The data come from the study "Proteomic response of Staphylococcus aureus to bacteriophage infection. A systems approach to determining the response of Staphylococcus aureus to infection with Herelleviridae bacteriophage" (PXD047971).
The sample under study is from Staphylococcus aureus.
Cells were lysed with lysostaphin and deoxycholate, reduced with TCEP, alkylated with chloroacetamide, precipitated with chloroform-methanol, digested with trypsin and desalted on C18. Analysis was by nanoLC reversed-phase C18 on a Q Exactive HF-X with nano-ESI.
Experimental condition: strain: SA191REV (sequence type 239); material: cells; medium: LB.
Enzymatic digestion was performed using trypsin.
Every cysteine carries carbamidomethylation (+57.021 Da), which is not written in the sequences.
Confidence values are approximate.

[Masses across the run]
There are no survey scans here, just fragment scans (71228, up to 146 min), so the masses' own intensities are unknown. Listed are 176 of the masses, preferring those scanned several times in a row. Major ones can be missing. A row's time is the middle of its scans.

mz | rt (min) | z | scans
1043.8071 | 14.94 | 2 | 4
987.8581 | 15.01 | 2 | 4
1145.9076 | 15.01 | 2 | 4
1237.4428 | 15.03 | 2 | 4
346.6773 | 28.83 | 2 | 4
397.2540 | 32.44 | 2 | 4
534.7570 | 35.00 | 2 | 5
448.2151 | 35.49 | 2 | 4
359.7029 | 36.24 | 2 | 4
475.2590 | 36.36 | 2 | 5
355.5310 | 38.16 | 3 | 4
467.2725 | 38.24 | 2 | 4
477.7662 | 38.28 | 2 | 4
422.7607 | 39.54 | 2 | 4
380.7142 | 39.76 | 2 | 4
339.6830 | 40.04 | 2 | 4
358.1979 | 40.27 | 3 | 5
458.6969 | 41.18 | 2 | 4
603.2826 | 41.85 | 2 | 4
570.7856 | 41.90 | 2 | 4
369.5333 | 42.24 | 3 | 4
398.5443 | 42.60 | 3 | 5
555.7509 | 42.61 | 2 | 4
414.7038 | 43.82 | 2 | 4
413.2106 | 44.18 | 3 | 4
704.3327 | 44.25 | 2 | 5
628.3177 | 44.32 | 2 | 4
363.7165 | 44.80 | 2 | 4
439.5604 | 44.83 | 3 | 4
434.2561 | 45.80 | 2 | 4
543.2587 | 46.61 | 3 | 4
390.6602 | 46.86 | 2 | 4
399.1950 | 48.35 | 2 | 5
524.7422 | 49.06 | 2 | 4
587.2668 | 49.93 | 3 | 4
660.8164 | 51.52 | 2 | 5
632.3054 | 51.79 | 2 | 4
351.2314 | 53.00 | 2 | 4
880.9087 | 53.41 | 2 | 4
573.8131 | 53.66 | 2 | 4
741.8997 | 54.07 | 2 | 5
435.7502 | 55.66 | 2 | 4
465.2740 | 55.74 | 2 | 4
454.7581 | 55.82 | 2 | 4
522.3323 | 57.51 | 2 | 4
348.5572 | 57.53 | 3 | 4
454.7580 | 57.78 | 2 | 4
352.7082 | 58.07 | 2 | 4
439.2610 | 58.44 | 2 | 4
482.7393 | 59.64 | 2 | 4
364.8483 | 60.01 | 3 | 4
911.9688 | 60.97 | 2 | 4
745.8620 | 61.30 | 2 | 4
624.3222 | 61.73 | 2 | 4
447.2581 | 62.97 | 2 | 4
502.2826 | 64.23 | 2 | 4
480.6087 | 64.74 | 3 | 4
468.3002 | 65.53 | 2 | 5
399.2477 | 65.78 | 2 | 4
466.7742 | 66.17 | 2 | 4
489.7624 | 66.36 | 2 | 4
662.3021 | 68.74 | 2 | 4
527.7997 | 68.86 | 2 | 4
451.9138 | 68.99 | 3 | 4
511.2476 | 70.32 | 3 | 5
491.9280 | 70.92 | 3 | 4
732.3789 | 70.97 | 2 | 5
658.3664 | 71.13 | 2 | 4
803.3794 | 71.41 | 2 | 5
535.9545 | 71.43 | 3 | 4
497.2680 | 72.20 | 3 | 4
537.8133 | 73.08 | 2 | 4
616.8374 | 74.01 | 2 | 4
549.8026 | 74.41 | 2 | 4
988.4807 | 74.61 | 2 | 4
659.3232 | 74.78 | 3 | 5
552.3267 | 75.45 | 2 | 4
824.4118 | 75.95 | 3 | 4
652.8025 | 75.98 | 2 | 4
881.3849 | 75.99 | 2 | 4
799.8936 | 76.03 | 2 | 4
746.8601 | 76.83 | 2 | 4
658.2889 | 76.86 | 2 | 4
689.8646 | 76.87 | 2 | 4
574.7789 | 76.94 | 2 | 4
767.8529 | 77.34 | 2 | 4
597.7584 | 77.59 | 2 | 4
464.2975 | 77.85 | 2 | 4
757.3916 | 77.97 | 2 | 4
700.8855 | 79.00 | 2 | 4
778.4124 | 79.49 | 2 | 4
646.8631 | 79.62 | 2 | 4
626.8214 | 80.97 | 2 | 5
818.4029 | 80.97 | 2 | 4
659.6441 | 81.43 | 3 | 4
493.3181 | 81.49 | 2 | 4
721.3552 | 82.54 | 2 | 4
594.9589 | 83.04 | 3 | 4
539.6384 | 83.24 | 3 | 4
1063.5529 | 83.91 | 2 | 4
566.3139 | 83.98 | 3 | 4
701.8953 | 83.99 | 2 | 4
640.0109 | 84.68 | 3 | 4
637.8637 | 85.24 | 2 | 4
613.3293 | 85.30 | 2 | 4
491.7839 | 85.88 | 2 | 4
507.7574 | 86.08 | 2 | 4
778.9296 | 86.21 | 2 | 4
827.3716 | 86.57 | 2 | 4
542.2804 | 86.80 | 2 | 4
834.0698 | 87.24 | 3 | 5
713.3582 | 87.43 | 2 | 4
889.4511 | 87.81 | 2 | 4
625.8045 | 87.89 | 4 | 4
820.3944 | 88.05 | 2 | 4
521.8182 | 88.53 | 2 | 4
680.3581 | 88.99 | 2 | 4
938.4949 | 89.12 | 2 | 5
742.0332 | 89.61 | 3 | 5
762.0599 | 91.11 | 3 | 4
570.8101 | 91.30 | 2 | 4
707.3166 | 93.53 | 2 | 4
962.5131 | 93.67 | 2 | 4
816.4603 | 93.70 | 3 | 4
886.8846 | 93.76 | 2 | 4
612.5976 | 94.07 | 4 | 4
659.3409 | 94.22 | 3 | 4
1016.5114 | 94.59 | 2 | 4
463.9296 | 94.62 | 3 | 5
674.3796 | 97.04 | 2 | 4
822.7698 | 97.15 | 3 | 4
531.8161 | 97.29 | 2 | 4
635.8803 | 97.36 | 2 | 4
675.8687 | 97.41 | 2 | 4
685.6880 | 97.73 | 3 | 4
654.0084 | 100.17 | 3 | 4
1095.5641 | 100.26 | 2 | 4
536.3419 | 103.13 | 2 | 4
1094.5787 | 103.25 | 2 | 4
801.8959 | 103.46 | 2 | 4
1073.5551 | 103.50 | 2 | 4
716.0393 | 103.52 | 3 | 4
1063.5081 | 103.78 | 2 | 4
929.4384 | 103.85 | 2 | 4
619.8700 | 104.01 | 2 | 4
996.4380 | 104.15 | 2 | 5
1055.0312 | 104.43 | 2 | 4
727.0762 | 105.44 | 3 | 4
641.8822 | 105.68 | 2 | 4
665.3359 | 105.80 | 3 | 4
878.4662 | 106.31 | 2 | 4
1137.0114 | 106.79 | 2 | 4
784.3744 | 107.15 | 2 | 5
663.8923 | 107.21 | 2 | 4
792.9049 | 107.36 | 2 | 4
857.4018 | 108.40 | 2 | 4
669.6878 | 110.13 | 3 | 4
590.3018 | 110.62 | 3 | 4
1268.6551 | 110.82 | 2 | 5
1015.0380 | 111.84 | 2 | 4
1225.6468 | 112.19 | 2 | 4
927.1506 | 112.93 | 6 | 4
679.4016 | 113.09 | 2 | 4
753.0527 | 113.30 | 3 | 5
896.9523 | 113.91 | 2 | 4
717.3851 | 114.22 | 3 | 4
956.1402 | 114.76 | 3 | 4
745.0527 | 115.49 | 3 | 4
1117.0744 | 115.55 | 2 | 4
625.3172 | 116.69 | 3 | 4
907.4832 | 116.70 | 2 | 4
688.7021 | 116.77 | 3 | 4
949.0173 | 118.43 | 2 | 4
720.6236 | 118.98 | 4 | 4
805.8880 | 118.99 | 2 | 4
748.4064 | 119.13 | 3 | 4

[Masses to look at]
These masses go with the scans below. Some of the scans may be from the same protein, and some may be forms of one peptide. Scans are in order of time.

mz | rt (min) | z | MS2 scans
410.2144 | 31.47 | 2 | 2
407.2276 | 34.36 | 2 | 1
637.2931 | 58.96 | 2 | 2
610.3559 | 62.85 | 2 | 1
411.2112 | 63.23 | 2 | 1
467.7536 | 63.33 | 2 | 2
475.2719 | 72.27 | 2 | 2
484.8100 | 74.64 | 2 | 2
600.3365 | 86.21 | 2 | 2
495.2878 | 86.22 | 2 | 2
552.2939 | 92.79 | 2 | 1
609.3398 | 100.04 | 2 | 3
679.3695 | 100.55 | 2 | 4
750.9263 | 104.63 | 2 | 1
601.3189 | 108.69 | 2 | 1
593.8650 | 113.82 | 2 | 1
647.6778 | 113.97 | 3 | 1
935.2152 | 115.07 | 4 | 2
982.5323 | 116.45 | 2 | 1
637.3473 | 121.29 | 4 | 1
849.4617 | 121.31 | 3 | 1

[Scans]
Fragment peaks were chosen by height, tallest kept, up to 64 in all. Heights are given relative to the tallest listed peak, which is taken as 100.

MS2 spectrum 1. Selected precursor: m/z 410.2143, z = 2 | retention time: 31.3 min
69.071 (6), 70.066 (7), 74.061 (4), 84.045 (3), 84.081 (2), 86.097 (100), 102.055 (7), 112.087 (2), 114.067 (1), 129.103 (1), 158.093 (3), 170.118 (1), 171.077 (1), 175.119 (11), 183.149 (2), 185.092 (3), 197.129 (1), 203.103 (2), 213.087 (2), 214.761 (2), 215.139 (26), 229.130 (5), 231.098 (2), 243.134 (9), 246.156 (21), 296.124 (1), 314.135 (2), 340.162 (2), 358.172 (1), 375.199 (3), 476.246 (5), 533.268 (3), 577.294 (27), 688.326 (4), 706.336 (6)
Sequences that fit: {"IETTEAR": "99%"}
Interpreted peaks:
y(1) +R	175.119
y(2) +A	246.156
y(3) +E	375.199
y(4) +T	476.246
y(5) +T	577.294
y(6) +E	706.336
b(2) +IE	243.134
y(1)-NH3	158.093
y(2)-NH3	229.130
y(3)-NH3	358.172
y(6)-H2O	688.326
a(2)	215.139
int. TT-H2O	185.092
int. TT	203.103
int. ET-H2O	213.087
int. ET	231.098
Imm-T	74.061
Imm-E-H2O	84.045
Imm-L/I	86.097
Imm-E	102.055
Imm-R-NH3	112.087

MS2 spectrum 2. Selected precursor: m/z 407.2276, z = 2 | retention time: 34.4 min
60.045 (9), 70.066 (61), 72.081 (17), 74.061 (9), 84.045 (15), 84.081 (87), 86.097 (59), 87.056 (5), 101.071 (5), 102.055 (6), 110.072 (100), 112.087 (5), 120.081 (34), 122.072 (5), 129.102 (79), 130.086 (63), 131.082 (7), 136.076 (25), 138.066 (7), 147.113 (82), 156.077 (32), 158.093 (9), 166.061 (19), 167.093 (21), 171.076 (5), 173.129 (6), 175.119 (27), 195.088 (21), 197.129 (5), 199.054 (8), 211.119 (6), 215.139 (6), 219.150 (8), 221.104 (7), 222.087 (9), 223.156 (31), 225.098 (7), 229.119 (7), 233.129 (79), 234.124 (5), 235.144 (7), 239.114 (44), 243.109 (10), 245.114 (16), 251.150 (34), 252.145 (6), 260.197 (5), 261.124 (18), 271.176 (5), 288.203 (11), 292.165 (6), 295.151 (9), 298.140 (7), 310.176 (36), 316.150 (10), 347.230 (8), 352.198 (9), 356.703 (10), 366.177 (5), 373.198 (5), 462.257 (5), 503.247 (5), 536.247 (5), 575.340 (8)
Sequences that fit: {"THIDSIK": "99%"}
Interpreted peaks:
y(1) +K	147.113
y(2) +I	260.197
y(3) +S	347.230
y(4) +D	462.257
y(5) +I	575.340
y(6)(2+) +H	356.703
b(2) +TH	239.114
b(3) +I	352.198
y(1)-H2O	129.102
y(1)-NH3	130.086
b(2)-H2O	221.104
b(5)-H2O	536.247
a(1)	74.061
a(2)	211.119
int. IDS-H2O	298.140
int. IDS	316.150
int. HID	366.177
Imm-S	60.045
Imm-K-NH3	84.081
Imm-L/I	86.097
Imm-H	110.072

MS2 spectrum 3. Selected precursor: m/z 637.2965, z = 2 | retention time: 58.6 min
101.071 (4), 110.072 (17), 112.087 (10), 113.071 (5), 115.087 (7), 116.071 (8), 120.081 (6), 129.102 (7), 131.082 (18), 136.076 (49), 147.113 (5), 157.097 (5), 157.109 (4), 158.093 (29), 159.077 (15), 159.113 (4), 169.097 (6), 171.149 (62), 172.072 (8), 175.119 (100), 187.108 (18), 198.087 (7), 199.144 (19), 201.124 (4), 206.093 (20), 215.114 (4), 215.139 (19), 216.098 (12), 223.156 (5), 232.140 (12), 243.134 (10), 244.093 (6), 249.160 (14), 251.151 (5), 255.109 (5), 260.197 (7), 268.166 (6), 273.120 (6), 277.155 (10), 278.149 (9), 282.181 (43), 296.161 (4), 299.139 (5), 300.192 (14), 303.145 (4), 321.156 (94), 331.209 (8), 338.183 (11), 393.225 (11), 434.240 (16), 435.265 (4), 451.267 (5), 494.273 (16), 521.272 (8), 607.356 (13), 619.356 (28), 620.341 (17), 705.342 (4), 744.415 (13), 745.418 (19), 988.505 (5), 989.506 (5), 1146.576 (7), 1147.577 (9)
Sequences that fit: {"LEYYNESDLK": "40%"}
Interpreted peaks:
y(1) +K	147.113
y(2) +L	260.197
y(6)	705.342
b(2) +LE	243.134
y(1)-H2O	129.102
a(2)	215.139
Imm-Y	136.076

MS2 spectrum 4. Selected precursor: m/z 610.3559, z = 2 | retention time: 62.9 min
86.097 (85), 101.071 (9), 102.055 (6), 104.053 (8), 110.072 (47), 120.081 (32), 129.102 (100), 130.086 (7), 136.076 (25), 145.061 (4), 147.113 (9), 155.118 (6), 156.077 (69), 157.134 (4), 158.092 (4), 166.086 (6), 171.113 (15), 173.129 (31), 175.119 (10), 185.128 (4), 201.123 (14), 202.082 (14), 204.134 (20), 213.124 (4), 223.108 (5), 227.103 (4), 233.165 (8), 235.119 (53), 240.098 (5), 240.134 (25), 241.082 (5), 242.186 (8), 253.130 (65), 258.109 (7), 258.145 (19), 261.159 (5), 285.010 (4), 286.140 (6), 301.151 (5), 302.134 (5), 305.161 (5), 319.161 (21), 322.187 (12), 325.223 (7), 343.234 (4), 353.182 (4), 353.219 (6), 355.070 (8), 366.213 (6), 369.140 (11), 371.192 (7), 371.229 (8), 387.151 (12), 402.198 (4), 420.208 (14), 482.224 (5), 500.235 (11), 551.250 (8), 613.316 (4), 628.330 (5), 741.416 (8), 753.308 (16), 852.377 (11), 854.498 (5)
Sequences that fit: {"LKEEQIILPH": "98%"}
Interpreted peaks:
y(1) +H	156.077
y(2) +P	253.130
y(3) +L	366.213
b(2) +LK	242.186
b(3) +E	371.229
b(5) +EQ	628.330
b(6) +I	741.416
b(7) +I	854.498
y(2)-H2O	235.119
b(3)-H2O	353.219
a(3)	343.234
int. EQI-H2O	353.182
int. EEQ-H2O	369.140
int. EQI	371.192
int. EEQ	387.151
int. EEQI	500.235
Imm-L/I	86.097
Imm-Q	101.071
Imm-E	102.055
Imm-H	110.072

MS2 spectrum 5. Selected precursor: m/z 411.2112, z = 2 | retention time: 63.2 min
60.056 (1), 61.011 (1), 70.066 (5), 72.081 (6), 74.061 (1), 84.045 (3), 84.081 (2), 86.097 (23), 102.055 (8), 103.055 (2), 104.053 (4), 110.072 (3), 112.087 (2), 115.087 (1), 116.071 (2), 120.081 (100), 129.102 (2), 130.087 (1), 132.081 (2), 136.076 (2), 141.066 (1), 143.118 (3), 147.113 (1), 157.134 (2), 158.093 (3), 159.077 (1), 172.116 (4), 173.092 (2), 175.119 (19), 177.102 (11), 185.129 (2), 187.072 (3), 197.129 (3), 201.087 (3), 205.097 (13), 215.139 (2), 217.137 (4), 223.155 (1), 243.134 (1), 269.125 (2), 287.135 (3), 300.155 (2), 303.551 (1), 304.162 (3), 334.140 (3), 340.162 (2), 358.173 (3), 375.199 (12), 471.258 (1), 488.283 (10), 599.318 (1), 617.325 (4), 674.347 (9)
Sequences that fit: {"FGEIAER": "99%"}
Interpreted peaks:
y(1) +R	175.119
y(2) +E	304.162
y(3) +A	375.199
y(4) +I	488.283
y(5) +E	617.325
y(6) +G	674.347
b(2) +FG	205.097
b(3) +E	334.140
y(1)-NH3	158.093
y(2)-NH3	287.135
y(3)-NH3	358.173
y(4)-NH3	471.258
y(5)-H2O	599.318
a(2)	177.102
int. IA-CO	157.134
int. GE-CO	159.077
int. AE-CO	173.092
int. IA	185.129
int. GE	187.072
int. AE	201.087
int. EI-CO	215.139
int. EI	243.134
int. GEI	300.155
Imm-E-H2O	84.045
Imm-L/I	86.097
Imm-E	102.055
Imm-R-NH3	112.087
Imm-F	120.081

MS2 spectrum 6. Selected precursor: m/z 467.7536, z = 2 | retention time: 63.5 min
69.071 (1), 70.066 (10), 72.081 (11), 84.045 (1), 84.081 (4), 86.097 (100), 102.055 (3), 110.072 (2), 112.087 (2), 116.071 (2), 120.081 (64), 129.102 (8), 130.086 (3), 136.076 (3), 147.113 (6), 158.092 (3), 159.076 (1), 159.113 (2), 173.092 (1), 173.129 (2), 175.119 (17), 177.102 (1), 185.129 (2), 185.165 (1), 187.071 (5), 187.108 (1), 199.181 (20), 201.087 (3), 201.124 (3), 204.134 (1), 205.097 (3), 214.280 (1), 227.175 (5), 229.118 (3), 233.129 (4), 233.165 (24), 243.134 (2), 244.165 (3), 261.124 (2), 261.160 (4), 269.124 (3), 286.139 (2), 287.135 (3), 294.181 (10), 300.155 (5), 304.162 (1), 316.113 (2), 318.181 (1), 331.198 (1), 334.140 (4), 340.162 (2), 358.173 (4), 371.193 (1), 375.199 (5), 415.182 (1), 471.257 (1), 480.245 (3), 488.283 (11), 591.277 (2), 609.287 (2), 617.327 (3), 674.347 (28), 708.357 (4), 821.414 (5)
Compared with scan 5, this peptide measures about 113.08 Da heavier. Shared peaks include that scan's y(1), y(2), y(3), y(4), y(5) and y(6). Moved by the same mass: scan 5's b(2) to 318.181 (b(3) here).
Sequences that fit: {"LFGEIAER": "99%"}
Interpreted peaks:
y(1) +R	175.119
y(2) +E	304.162
y(3) +A	375.199
y(4) +I	488.283
y(5) +E	617.327
y(6) +G	674.347
y(7) +F	821.414
b(2) +LF	261.160
b(3) +G	318.181
y(1)-NH3	158.092
y(2)-NH3	287.135
y(3)-NH3	358.173
y(4)-NH3	471.257
a(2)	233.165
int. GE-CO	159.076
int. AE-CO	173.092
int. FG-CO	177.102
int. IA	185.129
int. GE	187.071
int. AE	201.087
int. FG	205.097
int. EI	243.134
int. GEI	300.155
int. FGE	334.140
int. GEIA	371.193
Imm-E-H2O	84.045
Imm-L/I	86.097
Imm-E	102.055
Imm-R-NH3	112.087
Imm-F	120.081

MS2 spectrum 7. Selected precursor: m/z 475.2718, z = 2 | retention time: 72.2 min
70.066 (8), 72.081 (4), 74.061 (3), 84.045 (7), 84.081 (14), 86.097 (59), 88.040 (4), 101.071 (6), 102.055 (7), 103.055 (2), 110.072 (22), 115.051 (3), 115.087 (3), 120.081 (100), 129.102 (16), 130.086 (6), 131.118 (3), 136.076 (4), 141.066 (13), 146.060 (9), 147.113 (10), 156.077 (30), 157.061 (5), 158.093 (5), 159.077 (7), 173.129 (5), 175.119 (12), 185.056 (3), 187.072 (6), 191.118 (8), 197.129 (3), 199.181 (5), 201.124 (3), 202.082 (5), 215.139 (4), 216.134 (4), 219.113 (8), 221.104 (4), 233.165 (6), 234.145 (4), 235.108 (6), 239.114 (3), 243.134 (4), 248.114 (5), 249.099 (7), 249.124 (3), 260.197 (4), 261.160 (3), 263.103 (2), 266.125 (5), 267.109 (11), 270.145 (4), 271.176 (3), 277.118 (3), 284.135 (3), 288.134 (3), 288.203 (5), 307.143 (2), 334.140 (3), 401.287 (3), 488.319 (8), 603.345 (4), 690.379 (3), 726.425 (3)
Sequences that fit: none found

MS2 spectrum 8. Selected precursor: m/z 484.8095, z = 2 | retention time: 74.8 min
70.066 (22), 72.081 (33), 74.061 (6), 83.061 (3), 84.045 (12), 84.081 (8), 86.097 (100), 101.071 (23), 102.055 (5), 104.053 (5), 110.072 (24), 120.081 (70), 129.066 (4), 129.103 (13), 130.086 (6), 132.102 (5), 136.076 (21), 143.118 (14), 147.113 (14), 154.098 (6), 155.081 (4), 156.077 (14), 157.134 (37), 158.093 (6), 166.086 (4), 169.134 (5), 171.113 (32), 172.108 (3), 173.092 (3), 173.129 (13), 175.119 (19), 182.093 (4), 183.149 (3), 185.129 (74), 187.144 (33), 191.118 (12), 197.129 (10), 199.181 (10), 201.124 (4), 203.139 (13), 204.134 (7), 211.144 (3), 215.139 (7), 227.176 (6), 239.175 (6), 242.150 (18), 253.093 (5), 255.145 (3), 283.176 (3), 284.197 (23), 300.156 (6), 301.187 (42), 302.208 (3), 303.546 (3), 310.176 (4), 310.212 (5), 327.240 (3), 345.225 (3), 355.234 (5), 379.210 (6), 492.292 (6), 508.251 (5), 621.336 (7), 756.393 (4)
Sequences that fit: {"GALLITVPGK": "98%"}
Interpreted peaks:
y(1) +K	147.113
y(2) +G	204.134
y(3) +P	301.187
b(2) +GA	129.066
b(3) +L	242.150
b(4) +L	355.234
y(1)-H2O	129.103
y(1)-NH3	130.086
y(3)-H2O	283.176
a(2)	101.071
a(4)	327.240
Imm-P	70.066
Imm-V	72.081
Imm-T	74.061
Imm-K-NH3	84.081
Imm-L/I	86.097

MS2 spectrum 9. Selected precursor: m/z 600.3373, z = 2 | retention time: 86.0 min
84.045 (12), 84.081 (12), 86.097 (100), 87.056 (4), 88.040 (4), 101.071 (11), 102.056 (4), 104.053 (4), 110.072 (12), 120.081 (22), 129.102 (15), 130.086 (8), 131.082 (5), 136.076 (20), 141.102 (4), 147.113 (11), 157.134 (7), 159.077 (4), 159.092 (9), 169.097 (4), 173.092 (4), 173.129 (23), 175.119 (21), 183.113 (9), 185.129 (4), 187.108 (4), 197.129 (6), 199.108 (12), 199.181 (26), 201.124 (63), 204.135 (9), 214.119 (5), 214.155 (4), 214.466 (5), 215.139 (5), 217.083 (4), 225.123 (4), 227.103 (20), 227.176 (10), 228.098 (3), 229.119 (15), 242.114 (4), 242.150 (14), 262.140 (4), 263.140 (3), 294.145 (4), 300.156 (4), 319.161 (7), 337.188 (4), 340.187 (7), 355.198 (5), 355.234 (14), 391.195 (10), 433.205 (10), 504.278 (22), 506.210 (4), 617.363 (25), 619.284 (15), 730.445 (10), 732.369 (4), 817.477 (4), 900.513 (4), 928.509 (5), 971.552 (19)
Sequences that fit: {"DLAT(-18.01)SLIISER": "90%"}
Interpreted peaks:
y(1) +R	175.119
y(3) +SE	391.195
y(4) +I	504.278
y(5) +I	617.363
y(6) +L	730.445
y(7) +S	817.477
y(8) +T(-18.01)	900.513
y(9) +A	971.552
b(2) +DL	229.119
b(3) +A	300.156
a(1)	88.040
a(2)	201.124
int. LA-CO	157.134
int. LA	185.129
int. LI-CO	199.181
int. SE	217.083
int. LI	227.176
int. AT(-18.01)S	242.114
int. LAT(-18.01)S	355.198
Imm-E-H2O	84.045
Imm-L/I	86.097
Imm-E	102.056

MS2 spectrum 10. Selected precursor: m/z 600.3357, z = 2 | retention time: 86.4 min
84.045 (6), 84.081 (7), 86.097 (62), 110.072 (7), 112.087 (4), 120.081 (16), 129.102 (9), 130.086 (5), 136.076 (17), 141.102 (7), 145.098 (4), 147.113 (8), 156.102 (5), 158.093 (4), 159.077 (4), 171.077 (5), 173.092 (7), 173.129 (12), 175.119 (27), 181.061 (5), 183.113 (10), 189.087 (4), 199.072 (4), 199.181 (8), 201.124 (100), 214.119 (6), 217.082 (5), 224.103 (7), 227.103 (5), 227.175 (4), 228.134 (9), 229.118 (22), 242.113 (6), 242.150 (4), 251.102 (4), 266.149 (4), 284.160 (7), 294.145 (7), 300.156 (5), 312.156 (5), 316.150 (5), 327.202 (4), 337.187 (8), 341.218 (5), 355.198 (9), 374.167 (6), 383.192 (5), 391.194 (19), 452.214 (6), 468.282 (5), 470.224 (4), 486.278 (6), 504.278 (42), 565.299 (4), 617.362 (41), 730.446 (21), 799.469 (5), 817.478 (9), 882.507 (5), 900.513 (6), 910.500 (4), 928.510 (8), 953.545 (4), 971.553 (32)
Same precursor as scan 9 and at about the same time. Recurring here: that scan's y(1), y(3), y(4), y(5), y(6), y(7), y(8) and y(9).
Sequences that fit: {"DLAT(-18.01)SLIISER": "80%", "DLATS(-18.01)LIISER": "10%"}
Interpreted peaks (first sequence):
y(1) +R	175.119
y(3) +SE	391.194
y(4) +I	504.278
y(5) +I	617.362
y(6) +L	730.446
y(7) +S	817.478
y(8) +T(-18.01)	900.513
y(9) +A	971.553
y(9)(2+)	486.278
b(2) +DL	229.118
b(3) +A	300.156
b(4) +T(-18.01)	383.192
b(5) +S	470.224
y(1)-NH3	158.093
y(3)-NH3	374.167
y(7)-H2O	799.469
y(8)-H2O	882.507
y(9)-H2O	953.545
b(5)-H2O	452.214
b(6)-H2O	565.299
a(2)	201.124
a(4)	355.198
int. T(-18.01)S	171.077
int. SE-CO	189.087
int. SE-H2O	199.072
int. LI-CO	199.181
int. SE	217.082
int. AT(-18.01)S-H2O	224.103
int. LI	227.175
int. AT(-18.01)S	242.113
int. T(-18.01)SL-H2O	266.149
int. T(-18.01)SL	284.160
Imm-E-H2O	84.045
Imm-L/I	86.097
Imm-R-NH3	112.087

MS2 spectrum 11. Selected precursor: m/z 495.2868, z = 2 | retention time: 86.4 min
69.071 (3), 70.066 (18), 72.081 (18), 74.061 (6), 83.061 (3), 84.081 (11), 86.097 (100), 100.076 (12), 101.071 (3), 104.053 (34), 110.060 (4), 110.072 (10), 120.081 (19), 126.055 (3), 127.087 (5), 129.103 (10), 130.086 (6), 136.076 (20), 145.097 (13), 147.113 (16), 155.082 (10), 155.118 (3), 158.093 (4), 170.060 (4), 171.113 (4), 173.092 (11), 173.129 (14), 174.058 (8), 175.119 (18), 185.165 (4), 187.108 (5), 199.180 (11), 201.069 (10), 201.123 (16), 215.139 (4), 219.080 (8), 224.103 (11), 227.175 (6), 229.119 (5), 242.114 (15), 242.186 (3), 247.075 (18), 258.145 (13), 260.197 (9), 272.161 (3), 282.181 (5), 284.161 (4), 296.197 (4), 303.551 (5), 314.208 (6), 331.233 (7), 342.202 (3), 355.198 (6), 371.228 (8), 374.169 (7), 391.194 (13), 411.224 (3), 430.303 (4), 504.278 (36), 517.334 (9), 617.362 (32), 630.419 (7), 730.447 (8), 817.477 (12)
Relative to scan 9, the neutral mass is about 210.10 Da lighter. The peaks in common include that scan's y(1), y(3), y(4), y(5), y(6) and y(7).
Sequences that fit: {"ATSLIISER": "99%"}
Interpreted peaks:
y(1) +R	175.119
y(3) +SE	391.194
y(4) +I	504.278
y(5) +I	617.362
y(6) +L	730.447
y(7) +S	817.477
b(2) +AT	173.092
y(1)-NH3	158.093
y(3)-NH3	374.169
b(2)-H2O	155.082
b(3)-H2O	242.114
b(4)-H2O	355.198
a(2)	145.097
int. SL-CO	173.129
int. LI-CO	199.180
int. SL	201.123
int. LI	227.175
int. SLI-H2O	296.197
int. SLI	314.208
Imm-T	74.061
Imm-L/I	86.097

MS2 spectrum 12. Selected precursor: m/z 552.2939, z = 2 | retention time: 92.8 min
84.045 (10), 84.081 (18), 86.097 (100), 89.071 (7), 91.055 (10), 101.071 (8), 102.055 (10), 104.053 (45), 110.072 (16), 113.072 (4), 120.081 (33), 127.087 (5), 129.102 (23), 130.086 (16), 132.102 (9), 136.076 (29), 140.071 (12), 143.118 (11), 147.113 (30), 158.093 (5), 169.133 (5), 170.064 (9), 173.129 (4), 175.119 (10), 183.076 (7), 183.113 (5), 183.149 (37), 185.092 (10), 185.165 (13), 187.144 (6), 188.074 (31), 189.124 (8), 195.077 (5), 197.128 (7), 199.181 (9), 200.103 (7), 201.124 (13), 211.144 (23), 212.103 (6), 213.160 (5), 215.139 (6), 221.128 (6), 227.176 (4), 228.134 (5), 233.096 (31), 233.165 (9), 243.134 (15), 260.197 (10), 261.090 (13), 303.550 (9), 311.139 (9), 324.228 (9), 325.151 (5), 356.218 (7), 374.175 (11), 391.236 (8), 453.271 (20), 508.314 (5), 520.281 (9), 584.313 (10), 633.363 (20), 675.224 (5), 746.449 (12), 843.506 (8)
Sequences that fit: {"MEPILEMIK": "99%"}
Interpreted peaks:
y(1) +K	147.113
y(2) +I	260.197
y(3) +M	391.236
y(4) +E	520.281
y(5) +L	633.363
y(6) +I	746.449
y(7) +P	843.506
b(2) +ME	261.090
b(5) +PIL	584.313
y(1)-H2O	129.102
y(1)-NH3	130.086
a(2)	233.096
int. PIL	324.228
int. ILE	356.218
int. LEM	374.175
int. EPIL	453.271
Imm-E-H2O	84.045
Imm-K-NH3	84.081
Imm-L/I	86.097
Imm-E	102.055
Imm-M	104.053

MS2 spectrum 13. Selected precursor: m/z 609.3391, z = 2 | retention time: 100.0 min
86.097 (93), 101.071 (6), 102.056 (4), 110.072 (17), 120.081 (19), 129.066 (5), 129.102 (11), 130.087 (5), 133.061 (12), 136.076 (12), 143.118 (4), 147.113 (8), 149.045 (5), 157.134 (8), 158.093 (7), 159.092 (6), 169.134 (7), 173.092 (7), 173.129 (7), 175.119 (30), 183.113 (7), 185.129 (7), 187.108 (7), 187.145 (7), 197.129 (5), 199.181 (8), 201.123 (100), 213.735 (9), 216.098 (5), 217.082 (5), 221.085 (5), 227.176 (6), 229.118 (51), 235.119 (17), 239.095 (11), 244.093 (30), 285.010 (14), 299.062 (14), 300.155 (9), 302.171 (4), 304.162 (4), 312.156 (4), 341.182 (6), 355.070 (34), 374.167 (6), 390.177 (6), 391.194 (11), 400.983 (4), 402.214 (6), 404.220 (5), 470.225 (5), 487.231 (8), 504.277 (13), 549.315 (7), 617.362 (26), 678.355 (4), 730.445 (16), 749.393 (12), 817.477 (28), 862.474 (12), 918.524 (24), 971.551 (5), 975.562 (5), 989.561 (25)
Compared with scan 9, the neutral mass is about 18.00 Da heavier. Shared peaks include scan 9's b(2), b(3), y(1), y(3), y(4), y(5), y(6) and y(7). Shifted by that mass: scan 9's y(8) to 918.524, y(9) to 989.561.
Sequences that fit: {"DLATSLIISER": "99%"}
Interpreted peaks:
y(1) +R	175.119
y(2) +E	304.162
y(3) +S	391.194
y(4) +I	504.277
y(5) +I	617.362
y(6) +L	730.445
y(7) +S	817.477
y(8) +T	918.524
y(9) +A	989.561
b(2) +DL	229.118
b(3) +A	300.155
y(1)-NH3	158.093
y(3)-NH3	374.167
y(9)-H2O	971.551
b(5)-H2O	470.225
a(2)	201.123
int. LA-CO	157.134
int. AT	173.092
int. LA	185.129
int. LI-CO	199.181
int. SE	217.082
int. LI	227.176
int. TSL	302.171
Imm-L/I	86.097
Imm-E	102.056

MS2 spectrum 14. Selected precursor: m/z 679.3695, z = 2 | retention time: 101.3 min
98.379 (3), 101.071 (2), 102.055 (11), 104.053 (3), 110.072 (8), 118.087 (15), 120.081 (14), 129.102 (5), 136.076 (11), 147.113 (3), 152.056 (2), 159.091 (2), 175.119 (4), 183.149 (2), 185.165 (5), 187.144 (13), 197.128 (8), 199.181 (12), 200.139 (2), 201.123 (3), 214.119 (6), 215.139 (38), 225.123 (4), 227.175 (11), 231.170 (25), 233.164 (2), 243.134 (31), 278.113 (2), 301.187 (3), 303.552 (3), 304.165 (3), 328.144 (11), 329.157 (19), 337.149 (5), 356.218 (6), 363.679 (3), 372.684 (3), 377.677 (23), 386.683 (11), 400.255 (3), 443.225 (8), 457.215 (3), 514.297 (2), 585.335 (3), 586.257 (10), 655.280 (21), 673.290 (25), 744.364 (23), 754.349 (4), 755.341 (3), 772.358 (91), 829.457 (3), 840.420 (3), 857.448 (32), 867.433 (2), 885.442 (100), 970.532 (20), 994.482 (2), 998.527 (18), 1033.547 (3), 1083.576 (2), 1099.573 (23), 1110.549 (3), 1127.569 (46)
Sequences that fit: {"RGDGAESVIIELV": "99%"}
Interpreted peaks:
y(1) +V	118.087
y(2) +L	231.170
b(3) +RGD	329.157
b(5) +GA	457.215
b(6) +E	586.257
b(7) +S	673.290
b(7)(2+)	337.149
b(8) +V	772.358
b(8)(2+)	386.683
b(9) +I	885.442
b(9)(2+)	443.225
b(10) +I	998.527
b(11) +E	1127.569
b(7)-H2O	655.280
b(7)-H2O(2+)	328.144
b(8)-H2O	754.349
b(8)-H2O(2+)	377.677
b(9)-H2O	867.433
b(11)-NH3	1110.549
a(8)	744.364
a(9)	857.448
a(10)	970.532
a(11)	1099.573
int. II-CO	199.181
int. IE-CO	215.139
int. IE-H2O	225.123
int. II	227.175
int. IE	243.134
int. IIE	356.218
Imm-E	102.055

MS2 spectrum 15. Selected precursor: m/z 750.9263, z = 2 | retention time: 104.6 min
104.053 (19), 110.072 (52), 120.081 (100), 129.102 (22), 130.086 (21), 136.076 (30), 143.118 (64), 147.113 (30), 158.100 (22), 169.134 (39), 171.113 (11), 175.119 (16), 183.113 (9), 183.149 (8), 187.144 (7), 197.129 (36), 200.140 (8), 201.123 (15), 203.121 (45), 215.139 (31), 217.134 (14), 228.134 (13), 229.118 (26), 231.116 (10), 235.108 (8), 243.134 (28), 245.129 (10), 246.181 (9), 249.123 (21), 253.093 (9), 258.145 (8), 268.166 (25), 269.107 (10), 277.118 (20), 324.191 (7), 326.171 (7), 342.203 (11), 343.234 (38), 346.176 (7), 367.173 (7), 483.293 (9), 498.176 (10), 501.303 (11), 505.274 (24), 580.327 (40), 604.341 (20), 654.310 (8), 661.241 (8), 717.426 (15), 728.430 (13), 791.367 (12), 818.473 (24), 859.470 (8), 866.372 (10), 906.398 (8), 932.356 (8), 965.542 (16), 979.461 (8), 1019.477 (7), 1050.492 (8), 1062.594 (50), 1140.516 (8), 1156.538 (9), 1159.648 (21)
Sequences that fit: {"IDLPPFTLVGATTR": "99%"}
Interpreted peaks:
y(1) +R	175.119
y(5)	505.274
y(6) +V	604.341
y(7) +L	717.426
y(8) +T	818.473
y(9) +F	965.542
y(10) +P	1062.594
y(11) +P	1159.648
y(11)(2+)	580.327
b(2) +ID	229.118
b(3) +L	342.203
b(3)-H2O	324.191
a(2)	201.123
int. VGA	228.134
int. DLP	326.171
int. PFT	346.176
Imm-F	120.081

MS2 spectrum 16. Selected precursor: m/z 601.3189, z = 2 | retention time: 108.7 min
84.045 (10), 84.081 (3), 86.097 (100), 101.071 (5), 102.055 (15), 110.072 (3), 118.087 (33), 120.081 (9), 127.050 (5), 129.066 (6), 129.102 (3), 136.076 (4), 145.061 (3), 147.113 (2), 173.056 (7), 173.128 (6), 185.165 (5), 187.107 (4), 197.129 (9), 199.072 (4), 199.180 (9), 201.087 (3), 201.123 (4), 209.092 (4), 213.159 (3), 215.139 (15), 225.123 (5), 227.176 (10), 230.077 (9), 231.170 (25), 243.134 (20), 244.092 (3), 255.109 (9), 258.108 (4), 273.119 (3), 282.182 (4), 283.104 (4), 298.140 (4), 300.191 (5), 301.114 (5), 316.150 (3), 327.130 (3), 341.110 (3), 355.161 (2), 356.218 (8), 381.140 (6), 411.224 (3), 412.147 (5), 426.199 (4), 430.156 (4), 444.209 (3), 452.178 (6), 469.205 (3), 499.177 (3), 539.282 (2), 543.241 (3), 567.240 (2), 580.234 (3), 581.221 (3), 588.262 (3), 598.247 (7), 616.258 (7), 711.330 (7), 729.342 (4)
Against scan 14, this peptide measures about 156.10 Da lighter. Recurring here: that scan's y(1) and y(2). Shifted by that mass: that scan's b(3) to 173.056 (b(2) here), b(5) to 301.114 (b(4) here), b(6) to 430.156 (b(5) here), b(8) to 616.258 (b(7) here), b(9) to 729.342 (b(8) here).
Sequences that fit: {"GDGAESVIIELV": "99%"}
Interpreted peaks:
y(1) +V	118.087
y(2) +L	231.170
b(2) +GD	173.056
b(3) +G	230.077
b(4) +A	301.114
b(5) +E	430.156
b(7) +SV	616.258
b(8) +I	729.342
y(2)-H2O	213.159
b(4)-H2O	283.104
b(5)-H2O	412.147
b(6)-H2O	499.177
b(7)-H2O	598.247
b(8)-H2O	711.330
a(2)	145.061
a(4)	273.119
a(7)	588.262
int. GA-CO	101.071
int. GA	129.066
int. SV	187.107
int. II-CO	199.180
int. AE	201.087
int. IE-CO	215.139
int. IE-H2O	225.123
int. II	227.176
int. IE	243.134
int. DGA	244.092
int. GAE	258.108
int. SVI-H2O	282.182
int. ESV-H2O	298.140
int. SVI	300.191
int. ESV	316.150
int. IIE	356.218
Imm-E-H2O	84.045
Imm-L/I	86.097
Imm-E	102.055

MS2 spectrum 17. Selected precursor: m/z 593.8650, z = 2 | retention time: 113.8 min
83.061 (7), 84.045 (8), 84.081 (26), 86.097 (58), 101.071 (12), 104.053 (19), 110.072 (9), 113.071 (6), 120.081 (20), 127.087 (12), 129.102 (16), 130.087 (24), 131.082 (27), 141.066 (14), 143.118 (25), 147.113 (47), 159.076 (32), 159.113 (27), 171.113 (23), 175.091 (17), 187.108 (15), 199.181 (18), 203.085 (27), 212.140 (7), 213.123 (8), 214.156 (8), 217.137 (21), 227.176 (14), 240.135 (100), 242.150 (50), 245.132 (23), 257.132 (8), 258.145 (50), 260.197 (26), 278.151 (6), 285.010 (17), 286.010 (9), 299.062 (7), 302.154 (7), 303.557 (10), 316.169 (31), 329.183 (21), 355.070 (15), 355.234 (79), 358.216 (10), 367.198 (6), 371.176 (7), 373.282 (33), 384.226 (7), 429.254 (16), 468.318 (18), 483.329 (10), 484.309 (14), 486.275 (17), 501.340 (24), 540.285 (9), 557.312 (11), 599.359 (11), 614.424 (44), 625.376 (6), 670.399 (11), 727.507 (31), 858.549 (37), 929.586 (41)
Sequences that fit: {"ASVAMILQLLK": "99%"}
Interpreted peaks:
y(1) +K	147.113
y(2) +L	260.197
y(3) +L	373.282
y(4) +Q	501.340
y(5) +L	614.424
y(6) +I	727.507
y(7) +M	858.549
y(8) +A	929.586
b(2) +AS	159.076
b(3) +V	258.145
b(4) +A	329.183
y(1)-H2O	129.102
y(1)-NH3	130.087
y(4)-H2O	483.329
y(4)-NH3	484.309
b(2)-H2O	141.066
b(3)-H2O	240.135
a(2)	131.082
int. VA-CO	143.118
int. SV-CO	159.113
int. VA	171.113
int. AM-CO	175.091
int. SV	187.108
int. IL-CO	199.181
int. AM	203.085
int. LQ-CO	214.156
int. MI-CO	217.137
int. IL	227.176
int. LQ	242.150
int. MI	245.132
int. VAM	302.154
int. AMI	316.169
int. ILQ	355.234
int. MIL	358.216
int. AMIL	429.254
int. ILQL	468.318
int. MILQ	486.275
Imm-Q-NH3	84.045
Imm-K-NH3	84.081
Imm-L/I	86.097
Imm-Q	101.071
Imm-M	104.053

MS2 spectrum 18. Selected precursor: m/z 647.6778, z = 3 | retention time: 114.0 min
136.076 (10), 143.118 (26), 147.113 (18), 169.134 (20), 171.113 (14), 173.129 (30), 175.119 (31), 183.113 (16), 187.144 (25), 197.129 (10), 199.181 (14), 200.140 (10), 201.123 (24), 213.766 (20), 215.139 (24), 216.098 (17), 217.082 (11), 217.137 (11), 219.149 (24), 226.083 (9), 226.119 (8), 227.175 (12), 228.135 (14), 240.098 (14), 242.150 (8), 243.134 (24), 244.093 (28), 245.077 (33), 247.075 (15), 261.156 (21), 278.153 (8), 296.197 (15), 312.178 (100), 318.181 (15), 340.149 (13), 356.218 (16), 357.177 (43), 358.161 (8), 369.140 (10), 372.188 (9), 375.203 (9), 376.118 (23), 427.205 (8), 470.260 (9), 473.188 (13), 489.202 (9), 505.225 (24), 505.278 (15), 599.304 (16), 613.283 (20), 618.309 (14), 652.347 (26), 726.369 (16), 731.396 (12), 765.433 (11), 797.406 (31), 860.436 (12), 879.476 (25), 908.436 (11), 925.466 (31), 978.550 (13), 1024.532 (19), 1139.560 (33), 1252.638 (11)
Sequences that fit: {"NELLEIIQQELIDENK": "99%"}
Interpreted peaks:
y(1) +K	147.113
y(2) +N	261.156
y(4) +DE	505.225
y(5) +I	618.309
y(6) +L	731.396
y(7) +E	860.436
b(2) +NE	244.093
b(3) +L	357.177
b(4) +L	470.260
b(5) +E	599.304
y(3)-H2O	372.188
b(2)-H2O	226.083
b(3)-NH3	340.149
a(2)	216.098
int. ELL	356.218
int. IDE	358.161
Likely interfering peptide: GIFVNIFGGIMK [z=2] - b(2) 171.113, y(2) 278.153, b(3) 318.181, y(5) 505.278, y(6) 652.347, y(7) 765.433, y(8) 879.476, y(9) 978.550

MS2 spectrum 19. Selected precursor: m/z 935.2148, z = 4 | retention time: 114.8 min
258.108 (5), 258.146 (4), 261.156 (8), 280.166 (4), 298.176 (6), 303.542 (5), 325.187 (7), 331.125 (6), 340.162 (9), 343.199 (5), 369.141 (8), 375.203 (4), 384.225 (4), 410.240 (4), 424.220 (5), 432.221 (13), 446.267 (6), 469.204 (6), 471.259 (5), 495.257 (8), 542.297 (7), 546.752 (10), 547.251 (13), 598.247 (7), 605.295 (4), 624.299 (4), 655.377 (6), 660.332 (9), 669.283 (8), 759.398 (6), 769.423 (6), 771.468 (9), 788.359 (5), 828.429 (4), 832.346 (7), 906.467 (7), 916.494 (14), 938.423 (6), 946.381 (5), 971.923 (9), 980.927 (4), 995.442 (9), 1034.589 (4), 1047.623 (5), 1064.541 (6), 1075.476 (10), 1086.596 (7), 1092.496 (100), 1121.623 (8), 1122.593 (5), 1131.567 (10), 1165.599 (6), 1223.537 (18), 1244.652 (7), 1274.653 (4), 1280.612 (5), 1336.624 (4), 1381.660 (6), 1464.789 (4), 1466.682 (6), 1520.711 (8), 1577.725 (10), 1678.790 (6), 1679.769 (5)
Sequences that fit: no confident match
Part of the spectrum fits: ALAQSAINFIGMGVSGGEIGALTGPSLMPGGQEEAYNK [z=4] - y(2) 261.156, b(4) 384.225, y(3) 424.220, b(5) 471.259, y(4) 495.257, b(6) 542.297, y(5) 624.299, b(7) 655.377, b(8) 769.423, b(9) 916.494, y(8) 938.423, y(9) 995.442, b(11) 1086.596, y(10) 1092.496, y(11) 1223.537, b(13) 1274.653, y(12) 1336.624, y(14) 1520.711, y(15) 1577.725

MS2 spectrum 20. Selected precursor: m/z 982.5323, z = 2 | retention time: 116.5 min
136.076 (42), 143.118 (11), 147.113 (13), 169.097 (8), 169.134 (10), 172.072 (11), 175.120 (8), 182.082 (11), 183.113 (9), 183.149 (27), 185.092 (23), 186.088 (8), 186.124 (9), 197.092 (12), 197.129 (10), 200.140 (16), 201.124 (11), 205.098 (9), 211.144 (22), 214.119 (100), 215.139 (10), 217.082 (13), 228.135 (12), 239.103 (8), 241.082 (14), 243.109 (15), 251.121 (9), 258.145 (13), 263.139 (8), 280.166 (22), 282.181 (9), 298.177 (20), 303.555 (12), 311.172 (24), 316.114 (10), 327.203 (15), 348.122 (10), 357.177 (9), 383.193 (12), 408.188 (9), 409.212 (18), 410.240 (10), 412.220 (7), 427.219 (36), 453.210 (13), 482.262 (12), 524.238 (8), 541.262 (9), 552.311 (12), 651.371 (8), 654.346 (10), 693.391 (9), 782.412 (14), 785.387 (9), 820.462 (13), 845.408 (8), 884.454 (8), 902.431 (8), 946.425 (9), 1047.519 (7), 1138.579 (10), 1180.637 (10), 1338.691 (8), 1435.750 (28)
Sequences that fit: {"VNITTPSIENLMVYLEK": "90%"}
Interpreted peaks:
y(1) +K	147.113
y(5)	651.371
y(6) +M	782.412
y(9) +ENL	1138.579
y(11) +SI	1338.691
y(12) +P	1435.750
b(2) +VN	214.119
b(3) +I	327.203
y(2)-H2O	258.145
b(2)-NH3	197.092
b(4)-H2O	410.240
a(2)	186.124
int. PSI-H2O	280.166
int. PSI	298.177
int. IEN	357.177
int. PSIE	427.219
int. PSIEN	541.262
int. PSIENL	654.346
Imm-Y	136.076

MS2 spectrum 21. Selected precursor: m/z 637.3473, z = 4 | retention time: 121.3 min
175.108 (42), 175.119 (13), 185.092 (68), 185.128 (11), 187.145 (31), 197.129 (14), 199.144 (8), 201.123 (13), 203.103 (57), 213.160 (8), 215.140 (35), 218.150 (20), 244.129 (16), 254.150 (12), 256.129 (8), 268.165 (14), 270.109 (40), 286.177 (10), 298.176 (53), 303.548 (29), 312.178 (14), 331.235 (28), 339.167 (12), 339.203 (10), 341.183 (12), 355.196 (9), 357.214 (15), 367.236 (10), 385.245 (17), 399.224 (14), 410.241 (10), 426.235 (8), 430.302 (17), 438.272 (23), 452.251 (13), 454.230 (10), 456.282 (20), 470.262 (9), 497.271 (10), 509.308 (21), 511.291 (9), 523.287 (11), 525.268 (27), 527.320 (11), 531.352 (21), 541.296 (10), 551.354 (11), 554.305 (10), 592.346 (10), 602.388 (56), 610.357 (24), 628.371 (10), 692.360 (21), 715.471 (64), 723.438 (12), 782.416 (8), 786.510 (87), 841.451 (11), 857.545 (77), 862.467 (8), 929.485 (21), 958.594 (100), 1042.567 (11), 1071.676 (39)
Sequences that fit: {"PGDLAAILSGLQPGDVLFIDEIHR": "90%"}
Interpreted peaks:
y(1) +R	175.119
y(2) +H	312.178
y(4) +EI	554.305
y(6) +ID	782.416
y(7) +F	929.485
y(8) +L	1042.567
b(3) +PGD	270.109
b(5) +LA	454.230
b(6) +A	525.268
a(5)	426.235
a(6)	497.271

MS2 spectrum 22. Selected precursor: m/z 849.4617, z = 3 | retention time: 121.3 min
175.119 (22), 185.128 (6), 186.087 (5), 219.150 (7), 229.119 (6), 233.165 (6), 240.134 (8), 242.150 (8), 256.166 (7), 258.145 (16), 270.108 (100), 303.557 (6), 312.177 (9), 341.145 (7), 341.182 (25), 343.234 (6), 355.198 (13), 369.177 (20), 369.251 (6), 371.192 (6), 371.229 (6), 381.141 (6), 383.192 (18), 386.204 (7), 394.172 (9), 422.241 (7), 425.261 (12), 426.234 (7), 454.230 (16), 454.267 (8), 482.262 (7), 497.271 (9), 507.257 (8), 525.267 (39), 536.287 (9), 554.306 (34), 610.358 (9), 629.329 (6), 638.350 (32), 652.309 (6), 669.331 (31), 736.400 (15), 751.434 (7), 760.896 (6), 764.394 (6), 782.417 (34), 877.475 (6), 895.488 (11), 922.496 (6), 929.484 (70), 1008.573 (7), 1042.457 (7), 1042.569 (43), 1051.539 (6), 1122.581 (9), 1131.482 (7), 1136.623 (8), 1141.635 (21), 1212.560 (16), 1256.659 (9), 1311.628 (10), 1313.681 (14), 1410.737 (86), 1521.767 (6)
Same neutral mass as scan 21, in a different charge state and at about the same time. Shared peaks include that scan's b(5), b(6), y(1), y(2), y(4), y(6), y(7) and y(8).
Sequences that fit: {"PGDLAAILSGLQPGDVLFIDEIHR": "99%"}
Interpreted peaks:
y(1) +R	175.119
y(2) +H	312.177
y(3) +I	425.261
y(4) +E	554.306
y(5) +D	669.331
y(6) +I	782.417
y(7) +F	929.484
y(8) +L	1042.569
y(9) +V	1141.635
y(10) +D	1256.659
y(11) +G	1313.681
y(12) +P	1410.737
b(3) +PGD	270.108
b(4) +L	383.192
b(5) +A	454.230
b(6) +A	525.267
b(7) +I	638.350
b(8) +L	751.434
b(10) +SG	895.488
b(11) +L	1008.573
b(12) +Q	1136.623
y(5)-NH3	652.309
y(13)-NH3	1521.767
y(13)-H2O(2+)	760.896
b(6)-H2O	507.257
b(10)-H2O	877.475
a(4)	355.198
a(5)	426.234
a(6)	497.271
a(7)	610.358
int. LA	185.128
int. DL	229.119
int. LSG-H2O	240.134
int. LQ	242.150
int. LAA	256.166
int. LSG	258.145
int. PGDV	369.177
int. LAAI	369.251
int. DLAA	371.192
int. ILSG	371.229
int. SGLQ	386.204
int. PGDVL	482.262
int. PGDVLF	629.329

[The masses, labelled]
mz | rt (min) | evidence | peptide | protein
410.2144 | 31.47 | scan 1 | IETTEAR | rplQ
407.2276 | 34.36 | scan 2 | THIDSIK | Aminopeptidase (A0AA40JL26)
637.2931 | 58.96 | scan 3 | LEYYNESDLK (only a guess) | ruvB, if the peptide is right
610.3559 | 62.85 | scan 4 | LKEEQIILPH | Aminopeptidase (A0AA40JL26)
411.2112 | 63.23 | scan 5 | FGEIAER | rplQ
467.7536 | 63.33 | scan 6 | LFGEIAER | rplQ
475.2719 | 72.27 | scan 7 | unknown | -
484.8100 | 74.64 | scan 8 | GALLITVPGK | Aminopeptidase (A0AA40JL26)
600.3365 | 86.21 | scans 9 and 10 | DLAT(-18.01)SLIISER | rplQ
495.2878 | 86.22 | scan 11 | ATSLIISER | rplQ
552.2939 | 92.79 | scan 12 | MEPILEMIK | Aminopeptidase (A0AA40JL26)
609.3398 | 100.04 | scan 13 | DLATSLIISER | rplQ
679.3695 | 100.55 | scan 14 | RGDGAESVIIELV | rplQ
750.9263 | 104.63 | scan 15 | IDLPPFTLVGATTR | ruvB
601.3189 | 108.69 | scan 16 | GDGAESVIIELV | rplQ
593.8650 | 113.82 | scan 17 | ASVAMILQLLK | Aminopeptidase (A0AA40JL26)
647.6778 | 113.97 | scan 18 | NELLEIIQQELIDENK | drrA
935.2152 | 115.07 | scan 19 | unknown | -
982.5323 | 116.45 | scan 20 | VNITTPSIENLMVYLEK | drrA
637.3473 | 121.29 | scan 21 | PGDLAAILSGLQPGDVLFIDEIHR | ruvB
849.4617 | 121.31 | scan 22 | PGDLAAILSGLQPGDVLFIDEIHR | ruvB

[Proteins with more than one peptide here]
- Scans 1, 5, 6, 9, 10, 11, 13, 14 and 16: 7 peptides of Large ribosomal subunit protein bL17 (rplQ, Q99S46). These scans cover residues 19-36, 85-92 and 110-122 of its 122 residues.
- Scans 2, 4, 8, 12 and 17: 5 peptides of Aminopeptidase (QU38_13205, A0AA40JL26). These scans cover residues 1-9, 45-54, 185-195, 197-206 and 322-328 of its 343 residues.
- Scans 15, 21 and 22: 2 peptides of Holliday junction branch migration complex subunit RuvB (ruvB, P66757). These scans cover residues 92-115 and 148-161 of its 334 residues. Scan 3 may belong here too.
- Scans 18 and 20: 2 peptides of ABC transporter ATP-binding protein (drrA, A0A2X2JZI7). These scans cover residues 165-180 and 266-282 of its 299 residues.